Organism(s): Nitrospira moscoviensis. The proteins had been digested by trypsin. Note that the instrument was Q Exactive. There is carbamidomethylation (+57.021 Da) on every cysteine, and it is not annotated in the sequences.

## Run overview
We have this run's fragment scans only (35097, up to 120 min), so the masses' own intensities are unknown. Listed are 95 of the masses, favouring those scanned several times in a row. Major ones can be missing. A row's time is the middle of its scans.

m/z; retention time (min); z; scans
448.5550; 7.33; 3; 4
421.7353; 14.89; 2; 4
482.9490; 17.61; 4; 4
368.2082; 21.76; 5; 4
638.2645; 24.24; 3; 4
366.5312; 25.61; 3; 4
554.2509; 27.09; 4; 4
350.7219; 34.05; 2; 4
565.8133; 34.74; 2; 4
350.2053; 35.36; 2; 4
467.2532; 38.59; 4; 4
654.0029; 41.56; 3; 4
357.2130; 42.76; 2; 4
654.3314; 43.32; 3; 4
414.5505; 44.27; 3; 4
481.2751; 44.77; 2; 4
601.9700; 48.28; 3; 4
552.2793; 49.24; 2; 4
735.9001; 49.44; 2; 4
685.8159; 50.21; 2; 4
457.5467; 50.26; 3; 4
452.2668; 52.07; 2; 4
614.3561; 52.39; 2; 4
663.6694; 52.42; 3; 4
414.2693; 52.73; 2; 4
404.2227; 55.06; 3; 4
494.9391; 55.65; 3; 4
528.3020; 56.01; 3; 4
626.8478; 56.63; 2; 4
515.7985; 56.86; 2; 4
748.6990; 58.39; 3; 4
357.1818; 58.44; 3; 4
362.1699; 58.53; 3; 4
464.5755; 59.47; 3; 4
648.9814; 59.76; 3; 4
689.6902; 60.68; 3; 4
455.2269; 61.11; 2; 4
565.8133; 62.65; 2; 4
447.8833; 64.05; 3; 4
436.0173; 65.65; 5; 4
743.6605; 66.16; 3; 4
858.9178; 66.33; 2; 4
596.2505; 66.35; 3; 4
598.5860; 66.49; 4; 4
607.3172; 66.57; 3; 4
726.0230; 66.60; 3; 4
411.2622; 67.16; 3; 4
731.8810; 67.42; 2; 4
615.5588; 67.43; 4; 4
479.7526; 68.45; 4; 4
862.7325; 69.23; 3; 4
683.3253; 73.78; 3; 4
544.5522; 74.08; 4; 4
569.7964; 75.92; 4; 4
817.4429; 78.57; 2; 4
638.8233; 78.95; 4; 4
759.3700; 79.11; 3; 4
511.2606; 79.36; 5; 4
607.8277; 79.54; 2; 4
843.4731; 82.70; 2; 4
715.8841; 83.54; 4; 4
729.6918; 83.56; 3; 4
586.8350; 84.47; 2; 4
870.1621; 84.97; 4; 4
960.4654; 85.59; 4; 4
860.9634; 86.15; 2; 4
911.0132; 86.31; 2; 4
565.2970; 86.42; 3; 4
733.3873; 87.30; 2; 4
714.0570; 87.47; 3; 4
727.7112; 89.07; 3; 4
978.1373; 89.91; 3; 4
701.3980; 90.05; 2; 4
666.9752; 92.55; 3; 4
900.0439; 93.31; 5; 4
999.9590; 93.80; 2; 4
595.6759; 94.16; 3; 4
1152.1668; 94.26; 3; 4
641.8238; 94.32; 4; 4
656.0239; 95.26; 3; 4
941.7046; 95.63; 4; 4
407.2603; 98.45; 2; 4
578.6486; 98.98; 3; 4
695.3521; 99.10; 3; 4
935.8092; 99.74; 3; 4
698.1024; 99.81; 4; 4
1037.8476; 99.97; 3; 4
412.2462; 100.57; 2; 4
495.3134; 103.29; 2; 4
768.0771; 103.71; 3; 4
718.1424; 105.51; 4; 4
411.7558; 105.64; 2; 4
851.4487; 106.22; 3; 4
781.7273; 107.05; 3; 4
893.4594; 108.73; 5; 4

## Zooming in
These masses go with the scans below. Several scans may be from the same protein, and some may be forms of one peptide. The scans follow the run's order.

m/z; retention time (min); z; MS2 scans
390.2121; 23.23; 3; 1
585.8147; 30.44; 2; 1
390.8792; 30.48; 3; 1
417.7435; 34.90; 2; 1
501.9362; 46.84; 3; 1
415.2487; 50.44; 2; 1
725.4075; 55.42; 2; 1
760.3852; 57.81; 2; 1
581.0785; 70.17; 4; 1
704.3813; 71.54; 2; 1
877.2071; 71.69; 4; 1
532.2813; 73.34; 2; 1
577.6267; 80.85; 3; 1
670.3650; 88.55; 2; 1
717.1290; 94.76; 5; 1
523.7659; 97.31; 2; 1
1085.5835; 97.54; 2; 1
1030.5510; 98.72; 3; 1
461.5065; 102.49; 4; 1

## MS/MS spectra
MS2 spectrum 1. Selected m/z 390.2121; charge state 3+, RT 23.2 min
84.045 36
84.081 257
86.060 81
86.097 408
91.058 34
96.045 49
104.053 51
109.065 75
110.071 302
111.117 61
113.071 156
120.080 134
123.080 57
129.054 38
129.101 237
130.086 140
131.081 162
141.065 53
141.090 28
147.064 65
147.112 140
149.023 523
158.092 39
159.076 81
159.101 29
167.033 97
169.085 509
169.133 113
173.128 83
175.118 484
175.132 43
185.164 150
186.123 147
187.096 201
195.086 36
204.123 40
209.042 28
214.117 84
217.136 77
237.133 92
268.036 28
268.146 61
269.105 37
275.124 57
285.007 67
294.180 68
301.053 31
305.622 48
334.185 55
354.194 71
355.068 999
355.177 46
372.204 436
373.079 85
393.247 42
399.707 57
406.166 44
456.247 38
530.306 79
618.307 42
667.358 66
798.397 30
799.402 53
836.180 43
Fragment assignments:
y1	147.112
y2	294.180
y3	393.247
y4	530.306
y5	667.358
y5^2	334.185
y6	798.397
y6^2	399.707
y7^2	456.247
b2	159.076
y1-H2O	129.101
y1-NH3	130.086
b2-H2O	141.065
a2	131.081
internal-MHH	406.166
imm. K-NH3	84.081
imm. L/I	86.097
imm. M	104.053
imm. H	110.071
imm. F	120.080
Best hit: GTVIMHHVFK - 99%
Source protein: Large ribosomal subunit assembly factor BipA (bipA, A0A0K2GJ89)

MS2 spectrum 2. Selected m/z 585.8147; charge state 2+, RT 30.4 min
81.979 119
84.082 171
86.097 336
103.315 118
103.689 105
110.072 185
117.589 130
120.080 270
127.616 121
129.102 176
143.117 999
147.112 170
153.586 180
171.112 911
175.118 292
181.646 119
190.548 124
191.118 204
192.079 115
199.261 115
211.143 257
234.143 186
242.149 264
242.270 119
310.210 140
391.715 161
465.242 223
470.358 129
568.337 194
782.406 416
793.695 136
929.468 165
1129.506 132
Fragment assignments:
y1	147.112
y2	234.143
y8	782.406
y9^2	465.242
b2	171.112
b3	242.149
y1-H2O	129.102
a2	143.117
imm. K-NH3	84.082
imm. L/I	86.097
imm. H	110.072
imm. F	120.080
Best hit: GIAFGGPHSISK - 90%
Source protein: Conserved exported protein (NITMOv2_1358, A0A0K2G9Y7)

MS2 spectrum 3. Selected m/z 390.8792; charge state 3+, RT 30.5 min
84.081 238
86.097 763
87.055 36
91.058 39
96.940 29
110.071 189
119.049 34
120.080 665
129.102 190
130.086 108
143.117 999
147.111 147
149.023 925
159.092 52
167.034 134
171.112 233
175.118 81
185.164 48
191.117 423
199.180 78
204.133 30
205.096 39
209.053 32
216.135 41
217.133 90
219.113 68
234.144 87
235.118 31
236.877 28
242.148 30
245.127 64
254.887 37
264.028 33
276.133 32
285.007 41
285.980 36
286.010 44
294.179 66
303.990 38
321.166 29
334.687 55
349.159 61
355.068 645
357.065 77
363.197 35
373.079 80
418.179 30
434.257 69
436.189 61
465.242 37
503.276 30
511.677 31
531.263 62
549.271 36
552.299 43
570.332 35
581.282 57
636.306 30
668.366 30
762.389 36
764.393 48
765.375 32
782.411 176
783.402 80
Same neutral mass as scan 2, at another charge and at about the same time. The peaks in common include scan 2's b2, b3, y1, y2, y8 and y9^2.
Fragment assignments:
y1	147.111
y2	234.144
y4	434.257
y6	668.366
y6^2	334.687
y7^2	363.197
y8	782.411
y9^2	465.242
b2	171.112
b3	242.148
y1-H2O	129.102
y1-NH3	130.086
y2-H2O	216.135
y8-H2O	764.393
y8-NH3	765.375
a2	143.117
internal-AF-CO	191.117
internal-FG	205.096
internal-AF	219.113
internal-PH	235.118
internal-AFG	276.133
internal-GGPH	349.159
imm. K-NH3	84.081
imm. L/I	86.097
imm. H	110.071
imm. F	120.080
Best hit: GIAFGGPHSISK - 99%
Source protein: Conserved exported protein (NITMOv2_1358, A0A0K2G9Y7)

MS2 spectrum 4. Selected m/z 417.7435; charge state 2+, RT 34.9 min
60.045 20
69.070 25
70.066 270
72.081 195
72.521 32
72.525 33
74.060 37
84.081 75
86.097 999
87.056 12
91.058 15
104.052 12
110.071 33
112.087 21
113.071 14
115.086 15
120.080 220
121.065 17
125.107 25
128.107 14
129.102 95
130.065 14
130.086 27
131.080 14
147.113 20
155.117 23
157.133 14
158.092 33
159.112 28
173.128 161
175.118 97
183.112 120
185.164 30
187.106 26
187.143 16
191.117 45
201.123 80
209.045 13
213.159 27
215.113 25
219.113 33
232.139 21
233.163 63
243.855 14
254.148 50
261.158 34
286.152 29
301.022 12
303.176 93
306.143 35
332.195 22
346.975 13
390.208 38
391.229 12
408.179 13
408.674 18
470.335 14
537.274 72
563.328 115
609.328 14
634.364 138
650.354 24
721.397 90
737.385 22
Fragment assignments:
y1	175.118
y2	232.139
y3	303.176
y5	563.328
y6	634.364
y7	721.397
b2	201.123
y1-NH3	158.092
y2-NH3	215.113
y3-NH3	286.152
b2-H2O	183.112
b3-H2O	254.148
a2	173.128
internal-AF-CO	191.117
internal-AF	219.113
internal-FI-CO	233.163
internal-FI	261.158
internal-SAF	306.143
internal-AFI	332.195
imm. S	60.045
imm. L/I	86.097
imm. R-NH3	112.087
imm. F	120.080
Best hit: LSAFIAGR - 99%
Source protein: Bifunctional NAD(P)H-hydrate repair enzyme (nnr, A0A0K2GIS6)

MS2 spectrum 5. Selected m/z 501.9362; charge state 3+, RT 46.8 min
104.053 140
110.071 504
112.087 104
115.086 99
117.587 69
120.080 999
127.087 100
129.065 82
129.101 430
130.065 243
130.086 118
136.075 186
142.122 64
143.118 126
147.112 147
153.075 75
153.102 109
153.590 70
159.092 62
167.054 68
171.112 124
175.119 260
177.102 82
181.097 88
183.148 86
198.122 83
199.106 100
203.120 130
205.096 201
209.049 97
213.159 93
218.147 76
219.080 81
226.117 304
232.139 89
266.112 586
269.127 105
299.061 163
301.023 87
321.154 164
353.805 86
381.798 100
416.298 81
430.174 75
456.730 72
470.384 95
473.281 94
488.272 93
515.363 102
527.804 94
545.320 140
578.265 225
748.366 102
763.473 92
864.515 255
Fragment assignments:
y1	147.112
y3	416.298
y4	515.363
y6	763.473
y7	864.515
y9^2	545.320
y1-H2O	129.101
y1-NH3	130.086
y8-NH3^2	488.272
b3-H2O	266.112
imm. M	104.053
imm. R-NH3	112.087
imm. F	120.080
Best hit: EGPMPQTTFVLRK - 99%
Source protein: Large ribosomal subunit assembly factor BipA (bipA, A0A0K2GJ89)

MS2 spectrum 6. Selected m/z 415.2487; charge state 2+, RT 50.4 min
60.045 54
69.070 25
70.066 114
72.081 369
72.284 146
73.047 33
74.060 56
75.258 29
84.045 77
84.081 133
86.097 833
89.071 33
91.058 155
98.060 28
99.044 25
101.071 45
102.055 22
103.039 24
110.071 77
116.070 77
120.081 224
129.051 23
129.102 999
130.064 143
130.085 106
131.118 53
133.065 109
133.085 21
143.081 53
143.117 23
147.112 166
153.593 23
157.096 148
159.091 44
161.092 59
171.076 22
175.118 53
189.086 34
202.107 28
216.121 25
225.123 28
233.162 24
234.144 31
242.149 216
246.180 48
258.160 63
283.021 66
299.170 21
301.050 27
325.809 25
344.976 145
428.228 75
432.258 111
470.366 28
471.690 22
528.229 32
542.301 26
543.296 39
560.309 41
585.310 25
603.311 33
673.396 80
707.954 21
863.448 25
Fragment assignments:
y1	147.112
y2	246.180
y3	432.258
y5	673.396
b2	157.096
y1-NH3	130.085
a2	129.102
internal-LQ	242.149
internal-LQW	428.228
imm. V	72.081
imm. Q-NH3	84.045
imm. K-NH3	84.081
imm. L/I	86.097
imm. Q	101.071
imm. W	159.091
Best hit: GVLQWVK - 99%
Source protein: Transcriptional regulatory protein ZraR (zraR, A0A0K2GBJ1)

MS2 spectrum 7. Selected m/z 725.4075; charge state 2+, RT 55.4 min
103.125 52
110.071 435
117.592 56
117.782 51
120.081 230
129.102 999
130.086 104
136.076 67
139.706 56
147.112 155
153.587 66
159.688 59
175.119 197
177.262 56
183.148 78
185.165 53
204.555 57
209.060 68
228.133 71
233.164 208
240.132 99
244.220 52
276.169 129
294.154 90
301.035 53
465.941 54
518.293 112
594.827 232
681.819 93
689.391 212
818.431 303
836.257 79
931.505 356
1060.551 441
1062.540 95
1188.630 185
Fragment assignments:
y1	175.119
y6	689.391
y7	818.431
y8	931.505
y9	1060.551
y10	1188.630
y10^2	594.827
b4	518.293
a2	233.164
internal-FK	276.169
imm. F	120.081
Best hit: LFKELETNVSLR as its M+1 isotope - 99%
Source protein: Large ribosomal subunit assembly factor BipA (bipA, A0A0K2GJ89)

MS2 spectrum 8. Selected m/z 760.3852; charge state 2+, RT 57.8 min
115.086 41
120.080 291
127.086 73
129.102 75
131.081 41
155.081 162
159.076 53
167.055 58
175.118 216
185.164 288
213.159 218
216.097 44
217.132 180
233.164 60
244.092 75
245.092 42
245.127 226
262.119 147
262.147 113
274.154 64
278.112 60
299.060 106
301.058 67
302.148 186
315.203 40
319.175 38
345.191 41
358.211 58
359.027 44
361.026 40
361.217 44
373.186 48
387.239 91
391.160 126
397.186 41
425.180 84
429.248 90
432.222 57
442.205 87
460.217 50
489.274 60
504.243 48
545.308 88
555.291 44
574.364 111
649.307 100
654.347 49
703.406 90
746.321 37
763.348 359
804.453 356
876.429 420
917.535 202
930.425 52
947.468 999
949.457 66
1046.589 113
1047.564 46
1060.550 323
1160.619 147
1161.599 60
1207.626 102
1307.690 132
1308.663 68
Fragment assignments:
y1	175.118
y2	262.147
y3	361.217
y5	489.274
y6	649.307
y7	763.348
y8	876.429
y9	947.468
y10	1060.550
y11	1207.626
b2	159.076
b3	216.097
b5	460.217
y2-NH3	245.127
y7-NH3	746.321
b5-H2O	442.205
b6-H2O	555.291
a2	131.081
a5	432.222
internal-GP-CO	127.086
internal-GP	155.081
internal-GPF	302.148
internal-PFI	358.211
internal-AGPF	373.186
internal-PFIA	429.248
imm. F	120.080
Best hit: SAGPFIAINCGAVSR - 99%
Source protein: Transcriptional regulatory protein ZraR (zraR, A0A0K2GBJ1)

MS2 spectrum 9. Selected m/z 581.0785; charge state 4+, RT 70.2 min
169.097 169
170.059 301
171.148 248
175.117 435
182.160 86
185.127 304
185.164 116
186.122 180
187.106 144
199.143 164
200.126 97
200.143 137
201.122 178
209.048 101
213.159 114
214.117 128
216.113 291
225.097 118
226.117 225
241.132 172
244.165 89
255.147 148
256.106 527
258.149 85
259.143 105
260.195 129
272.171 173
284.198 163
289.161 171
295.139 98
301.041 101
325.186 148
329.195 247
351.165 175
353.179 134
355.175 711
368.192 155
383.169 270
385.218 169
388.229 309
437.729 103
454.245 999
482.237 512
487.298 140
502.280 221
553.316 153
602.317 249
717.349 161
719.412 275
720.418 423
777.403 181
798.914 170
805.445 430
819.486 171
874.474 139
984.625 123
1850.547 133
Fragment assignments:
y1	175.117
y2	289.161
y3	388.229
y4	487.298
y5	602.317
y6	717.349
y14^2	798.914
b2	185.127
b3	284.198
Best hit: AIVVVNKIDRPDAVIDDVVNR as its M+1 isotope - 90%
Source protein: Large ribosomal subunit assembly factor BipA (bipA, A0A0K2GJ89)

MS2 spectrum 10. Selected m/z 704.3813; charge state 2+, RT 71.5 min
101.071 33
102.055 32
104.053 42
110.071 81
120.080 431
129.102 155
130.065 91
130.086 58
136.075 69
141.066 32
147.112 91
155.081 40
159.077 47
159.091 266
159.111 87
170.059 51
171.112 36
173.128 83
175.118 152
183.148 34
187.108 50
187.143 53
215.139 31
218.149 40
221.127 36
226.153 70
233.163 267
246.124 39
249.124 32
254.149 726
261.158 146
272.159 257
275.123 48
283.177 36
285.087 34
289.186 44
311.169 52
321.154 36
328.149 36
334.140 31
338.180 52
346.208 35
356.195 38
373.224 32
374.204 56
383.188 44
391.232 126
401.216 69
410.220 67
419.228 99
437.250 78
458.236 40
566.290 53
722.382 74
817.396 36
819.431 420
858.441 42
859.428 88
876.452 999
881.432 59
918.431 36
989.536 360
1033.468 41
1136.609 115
Fragment assignments:
y1	175.118
y2	338.180
y3	437.250
y4	566.290
y6	722.382
y7	819.431
y7^2	410.220
y8	876.452
y9	989.536
y10	1136.609
b2	159.077
b3	272.159
b4	419.228
y2-NH3	321.154
y8-H2O	858.441
y8-NH3	859.428
b2-H2O	141.066
b3-H2O	254.149
b4-H2O	401.216
a4	391.232
internal-GP	155.081
internal-IG	171.112
internal-TL-CO	187.143
internal-TL	215.139
internal-LF-CO	233.163
internal-LF	261.158
internal-GPGV	311.169
internal-PGVE	383.188
imm. E	102.055
imm. F	120.080
imm. Y	136.075
Best hit: GTLFIGPGVEVYR - 99%
Source protein: Large ribosomal subunit assembly factor BipA (bipA, A0A0K2GJ89)

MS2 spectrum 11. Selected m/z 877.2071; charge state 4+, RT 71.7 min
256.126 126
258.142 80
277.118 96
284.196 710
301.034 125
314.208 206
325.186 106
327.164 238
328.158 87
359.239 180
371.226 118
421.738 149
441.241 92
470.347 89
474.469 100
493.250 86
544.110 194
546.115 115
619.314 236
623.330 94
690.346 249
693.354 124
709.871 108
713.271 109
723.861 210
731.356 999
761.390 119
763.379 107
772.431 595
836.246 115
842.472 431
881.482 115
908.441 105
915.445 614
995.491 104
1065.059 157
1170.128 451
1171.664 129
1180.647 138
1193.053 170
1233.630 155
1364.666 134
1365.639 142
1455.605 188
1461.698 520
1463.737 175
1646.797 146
Fragment assignments:
y3	359.239
y6	690.346
y8	915.445
y13	1364.666
y14	1461.698
y14^2	731.356
b3	284.196
internal-LLS	314.208
internal-PQT	327.164
Best hit: AVLLSPGTAPLTKDDIEHALPPSGHAPQTDDLAR as its M+2 isotope - 60%
Source protein: Transcriptional regulatory protein ZraR (zraR, A0A0K2GBJ1), if the peptide is right

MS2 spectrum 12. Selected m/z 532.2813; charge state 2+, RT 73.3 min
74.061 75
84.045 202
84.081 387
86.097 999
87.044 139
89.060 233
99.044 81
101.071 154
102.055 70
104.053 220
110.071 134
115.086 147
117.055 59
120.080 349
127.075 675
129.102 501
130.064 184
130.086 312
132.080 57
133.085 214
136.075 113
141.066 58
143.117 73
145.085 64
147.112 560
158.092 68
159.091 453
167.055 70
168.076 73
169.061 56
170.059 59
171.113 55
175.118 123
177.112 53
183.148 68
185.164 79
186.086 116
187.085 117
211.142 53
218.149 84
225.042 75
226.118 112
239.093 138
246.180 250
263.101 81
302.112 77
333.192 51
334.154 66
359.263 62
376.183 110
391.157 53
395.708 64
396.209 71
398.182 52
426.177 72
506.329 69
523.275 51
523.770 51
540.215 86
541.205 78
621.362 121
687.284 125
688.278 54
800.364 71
Fragment assignments:
y1	147.112
y2	246.180
y3	359.263
y4	506.329
y5	621.362
b2	186.086
y1-H2O	129.102
y1-NH3	130.086
y6-NH3^2	395.708
b2-H2O	168.076
b2-NH3	169.061
b4-NH3	426.177
b5-H2O	540.215
b5-NH3	541.205
b6-H2O	687.284
b7-H2O	800.364
a1	101.071
a2	158.092
precursor-H2O^2	523.275
precursor-NH3^2	523.770
internal-DF	263.101
internal-WD	302.112
internal-DFL	376.183
imm. Q-NH3	84.045
imm. K-NH3	84.081
imm. L/I	86.097
imm. F	120.080
imm. W	159.091
Best hit: QGAWDFLVK - 99%
Source protein: Transcriptional regulatory protein ZraR (zraR, A0A0K2GBJ1)

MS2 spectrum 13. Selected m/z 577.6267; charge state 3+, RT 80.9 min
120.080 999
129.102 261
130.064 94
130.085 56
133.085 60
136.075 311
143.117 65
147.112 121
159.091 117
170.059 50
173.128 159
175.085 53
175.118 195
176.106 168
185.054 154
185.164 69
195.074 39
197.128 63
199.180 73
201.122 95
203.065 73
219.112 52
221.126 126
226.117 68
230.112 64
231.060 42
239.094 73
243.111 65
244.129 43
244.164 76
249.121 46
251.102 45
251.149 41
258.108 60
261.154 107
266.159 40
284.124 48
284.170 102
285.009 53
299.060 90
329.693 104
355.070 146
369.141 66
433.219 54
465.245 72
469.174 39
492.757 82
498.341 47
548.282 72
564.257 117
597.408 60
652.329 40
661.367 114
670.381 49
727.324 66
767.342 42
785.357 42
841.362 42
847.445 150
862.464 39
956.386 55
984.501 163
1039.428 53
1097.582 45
Fragment assignments:
y1	175.118
y4	548.282
y5	661.367
y6	847.445
y7	984.501
y7^2	492.757
y8	1097.582
b2	249.121
a2	221.126
imm. F	120.080
imm. W	159.091
Best hit: FTQEQIHWLEMIR - 99%
Source protein: Type III restriction protein res subunit (NITMOv2_1883, A0A0K2GBH7)
Apparently also in the isolation window: RFEMYNDTVLGFNK (3+, m/z 578.61): y1 147.112, y2 261.154, b3 433.219, y4 465.245, b4 564.257, b5 727.324, b6 841.362, b7 956.386

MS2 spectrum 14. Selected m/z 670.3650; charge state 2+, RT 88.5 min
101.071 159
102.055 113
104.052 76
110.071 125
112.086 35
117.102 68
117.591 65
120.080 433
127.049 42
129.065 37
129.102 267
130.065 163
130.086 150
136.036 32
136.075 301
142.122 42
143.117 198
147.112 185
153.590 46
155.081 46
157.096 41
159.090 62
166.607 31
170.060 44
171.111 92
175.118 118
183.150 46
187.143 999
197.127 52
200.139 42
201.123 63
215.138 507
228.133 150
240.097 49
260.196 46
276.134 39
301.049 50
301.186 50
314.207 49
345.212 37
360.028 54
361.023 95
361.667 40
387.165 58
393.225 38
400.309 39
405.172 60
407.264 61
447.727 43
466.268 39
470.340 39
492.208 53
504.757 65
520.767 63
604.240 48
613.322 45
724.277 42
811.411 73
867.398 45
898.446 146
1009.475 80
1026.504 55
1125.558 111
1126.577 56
Fragment assignments:
y1	147.112
y2	260.196
y3	407.264
b2	215.138
b3	314.207
y1-H2O	129.102
y1-NH3	130.086
y8-H2O^2	504.757
b2-H2O	197.127
a2	187.143
internal-FEQ-H2O	387.165
internal-FEQ	405.172
internal-QSFE	492.208
imm. Q	101.071
imm. E	102.055
imm. F	120.080
Best hit: TIVQSFEQFIK - 99%
Source protein: Type III restriction protein res subunit (NITMOv2_1883, A0A0K2GBH7)

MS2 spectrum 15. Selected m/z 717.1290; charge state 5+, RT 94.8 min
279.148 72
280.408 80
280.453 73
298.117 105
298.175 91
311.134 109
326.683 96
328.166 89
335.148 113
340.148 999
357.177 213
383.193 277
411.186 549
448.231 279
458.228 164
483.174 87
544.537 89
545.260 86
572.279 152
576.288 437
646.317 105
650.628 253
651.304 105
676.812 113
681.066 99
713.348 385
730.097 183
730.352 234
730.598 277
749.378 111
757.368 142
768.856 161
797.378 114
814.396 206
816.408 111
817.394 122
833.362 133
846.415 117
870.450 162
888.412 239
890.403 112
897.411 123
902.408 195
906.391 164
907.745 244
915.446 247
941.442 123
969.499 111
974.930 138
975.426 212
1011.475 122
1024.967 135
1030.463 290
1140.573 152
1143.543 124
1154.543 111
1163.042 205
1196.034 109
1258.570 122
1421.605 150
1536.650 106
Fragment assignments: nothing assigned
Best hit: none found

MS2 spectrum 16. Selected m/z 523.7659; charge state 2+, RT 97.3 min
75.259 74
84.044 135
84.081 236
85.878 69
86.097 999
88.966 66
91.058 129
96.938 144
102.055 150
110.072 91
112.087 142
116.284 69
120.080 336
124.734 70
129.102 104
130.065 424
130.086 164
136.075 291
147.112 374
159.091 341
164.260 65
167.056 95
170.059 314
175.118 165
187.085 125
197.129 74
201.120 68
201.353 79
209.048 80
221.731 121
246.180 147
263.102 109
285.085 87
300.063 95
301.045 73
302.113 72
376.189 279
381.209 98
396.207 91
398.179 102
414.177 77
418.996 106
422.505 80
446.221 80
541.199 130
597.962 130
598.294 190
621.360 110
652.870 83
Compared with scan 12, this peptide measures about 17.03 Da lighter. Shared peaks include scan 12's y1, y2 and y5.
Fragment assignments:
y1	147.112
y2	246.180
y5	621.360
b5	541.199
y1-H2O	129.102
y1-NH3	130.086
a1	84.044
internal-DFL	376.189
imm. K-NH3	84.081
imm. L/I	86.097
imm. F	120.080
imm. W	159.091
Best hit: [-17.0265]-QGAWDFLVK - 95%
Source protein: Transcriptional regulatory protein ZraR (zraR, A0A0K2GBJ1)

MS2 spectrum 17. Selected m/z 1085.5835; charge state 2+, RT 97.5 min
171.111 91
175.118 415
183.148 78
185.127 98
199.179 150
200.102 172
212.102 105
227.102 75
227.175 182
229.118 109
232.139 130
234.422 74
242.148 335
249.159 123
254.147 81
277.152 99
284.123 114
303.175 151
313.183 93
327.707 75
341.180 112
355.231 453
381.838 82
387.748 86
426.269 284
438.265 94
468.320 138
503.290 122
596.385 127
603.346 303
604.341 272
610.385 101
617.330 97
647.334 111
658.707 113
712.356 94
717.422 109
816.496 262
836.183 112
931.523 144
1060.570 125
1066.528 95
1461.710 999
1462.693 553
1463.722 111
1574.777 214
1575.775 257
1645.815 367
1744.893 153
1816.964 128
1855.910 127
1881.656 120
Fragment assignments:
y1	175.118
y2	232.139
y3	303.175
y5	503.290
y6	604.341
y7	717.422
y8	816.496
y9	931.523
y10	1060.570
y14	1461.710
y15	1574.777
y16	1645.815
y17	1744.893
b2	227.175
b3	355.231
b4	426.269
a2	199.179
internal-AV	171.111
internal-AL	185.127
internal-QA	200.102
internal-LQ	242.148
internal-LQA	313.183
y15 M+1	1575.775
Best hit: LLQAVALGNTEEDVLTSIAGR - 99%
Source protein: Type III restriction protein res subunit (NITMOv2_1883, A0A0K2GBH7)

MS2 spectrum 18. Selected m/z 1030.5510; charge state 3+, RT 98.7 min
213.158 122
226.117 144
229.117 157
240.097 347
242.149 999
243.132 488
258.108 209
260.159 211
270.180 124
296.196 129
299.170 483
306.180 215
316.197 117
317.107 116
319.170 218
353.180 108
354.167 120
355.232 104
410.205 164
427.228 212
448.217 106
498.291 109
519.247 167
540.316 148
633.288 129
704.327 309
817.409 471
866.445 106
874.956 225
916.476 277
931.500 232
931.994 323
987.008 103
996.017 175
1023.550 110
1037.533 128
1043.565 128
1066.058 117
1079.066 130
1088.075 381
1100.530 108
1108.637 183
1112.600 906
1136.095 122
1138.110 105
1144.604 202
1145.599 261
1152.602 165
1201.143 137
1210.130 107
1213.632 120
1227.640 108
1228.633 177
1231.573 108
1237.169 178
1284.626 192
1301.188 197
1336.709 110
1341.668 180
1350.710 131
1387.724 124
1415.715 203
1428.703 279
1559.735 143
Fragment assignments:
y2	260.159
b3	299.170
b4	427.228
b5	540.316
b10	1108.637
b20^2	1037.533
b21^2	1088.075
b22^2	1144.604
b23^2	1201.143
b25^2	1301.188
b26^2	1350.710
y2-H2O	242.149
y2-NH3	243.132
b4-NH3	410.205
b21-H2O^2	1079.066
b22-NH3^2	1136.095
internal-PAG	226.117
internal-LQI	355.232
Best hit: GQLQIAEIVRPQPAGASGYHTIIAEVEQI as its M+1 isotope - 90%
Source protein: Conserved exported protein (NITMOv2_1358, A0A0K2G9Y7)

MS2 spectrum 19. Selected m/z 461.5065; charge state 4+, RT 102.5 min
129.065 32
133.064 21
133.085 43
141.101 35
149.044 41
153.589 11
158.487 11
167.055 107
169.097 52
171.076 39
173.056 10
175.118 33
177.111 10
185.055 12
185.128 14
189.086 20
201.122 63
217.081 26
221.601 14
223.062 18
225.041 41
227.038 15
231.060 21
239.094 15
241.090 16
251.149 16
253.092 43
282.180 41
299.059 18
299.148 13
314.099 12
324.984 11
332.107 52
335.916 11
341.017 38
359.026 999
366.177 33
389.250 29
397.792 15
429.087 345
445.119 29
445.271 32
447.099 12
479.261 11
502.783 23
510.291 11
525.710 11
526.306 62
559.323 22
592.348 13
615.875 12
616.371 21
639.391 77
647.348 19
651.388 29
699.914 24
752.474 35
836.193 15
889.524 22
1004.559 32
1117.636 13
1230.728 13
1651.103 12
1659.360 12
Fragment assignments:
y1	175.118
y3	389.250
y4	526.306
y5	639.391
y6	752.474
y7	889.524
y7^2	445.271
y8	1004.559
y8^2	502.783
y9	1117.636
y9^2	559.323
y10	1230.728
y10^2	615.875
y11^2	651.388
y12^2	699.914
b2	217.081
b3	332.107
b3-H2O	314.099
a2	189.086
Best hit: TDDLPALIDHILHTLR - 99%
Source protein: Transcriptional regulatory protein ZraR (zraR, A0A0K2GBJ1)

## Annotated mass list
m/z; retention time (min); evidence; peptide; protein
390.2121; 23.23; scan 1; GTVIMHHVFK; bipA
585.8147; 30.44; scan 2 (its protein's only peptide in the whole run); GIAFGGPHSISK; Conserved exported protein (A0A0K2G9Y7) (rests on one peptide)
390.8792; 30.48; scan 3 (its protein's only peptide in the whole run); GIAFGGPHSISK; Conserved exported protein (A0A0K2G9Y7) (rests on one peptide)
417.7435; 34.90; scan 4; LSAFIAGR; nnr
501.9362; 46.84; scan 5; EGPMPQTTFVLRK; bipA
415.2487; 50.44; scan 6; GVLQWVK; zraR
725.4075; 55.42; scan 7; LFKELETNVSLR as its M+1 isotope; bipA
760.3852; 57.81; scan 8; SAGPFIAINCGAVSR; zraR
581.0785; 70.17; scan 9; AIVVVNKIDRPDAVIDDVVNR as its M+1 isotope; bipA
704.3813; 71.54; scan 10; GTLFIGPGVEVYR; bipA
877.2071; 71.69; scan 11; AVLLSPGTAPLTKDDIEHALPPSGHAPQTDDLAR as its M+2 isotope (uncertain); zraR, if the peptide is right
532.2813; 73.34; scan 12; QGAWDFLVK; zraR
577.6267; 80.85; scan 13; FTQEQIHWLEMIR; Type III restriction protein res subunit (A0A0K2GBH7)
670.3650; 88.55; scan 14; TIVQSFEQFIK; Type III restriction protein res subunit (A0A0K2GBH7)
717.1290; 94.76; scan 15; unknown; -
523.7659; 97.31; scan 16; [-17.0265]-QGAWDFLVK; zraR
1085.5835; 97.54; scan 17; LLQAVALGNTEEDVLTSIAGR; Type III restriction protein res subunit (A0A0K2GBH7)
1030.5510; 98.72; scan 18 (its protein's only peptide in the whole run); GQLQIAEIVRPQPAGASGYHTIIAEVEQI as its M+1 isotope; Conserved exported protein (A0A0K2G9Y7) (rests on one peptide)
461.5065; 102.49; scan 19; TDDLPALIDHILHTLR; zraR

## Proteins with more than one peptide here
- Scans 1, 5, 7, 9 and 10: 5 peptides of Large ribosomal subunit assembly factor BipA (bipA, A0A0K2GJ89). These scans cover residues 112-124, 132-152, 344-355, 474-483 and 521-533 of its 618 residues.
- Scans 2, 3 and 18: 2 peptides of Conserved exported protein (NITMOv2_1358, A0A0K2G9Y7). These scans cover residues 255-266 and 317-345 of its 345 residues.
- Scans 6, 8, 12, 16 and 19: 4 peptides of Transcriptional regulatory protein ZraR (zraR, A0A0K2GBJ1). These scans cover residues 61-67, 93-101, 189-203 and 316-331 of its 445 residues. Scan 11 may belong here too.
- Scans 13, 14 and 17: 3 peptides of Type III restriction protein res subunit (NITMOv2_1883, A0A0K2GBH7). These scans cover residues 624-644, 754-764 and 883-895 of its 944 residues.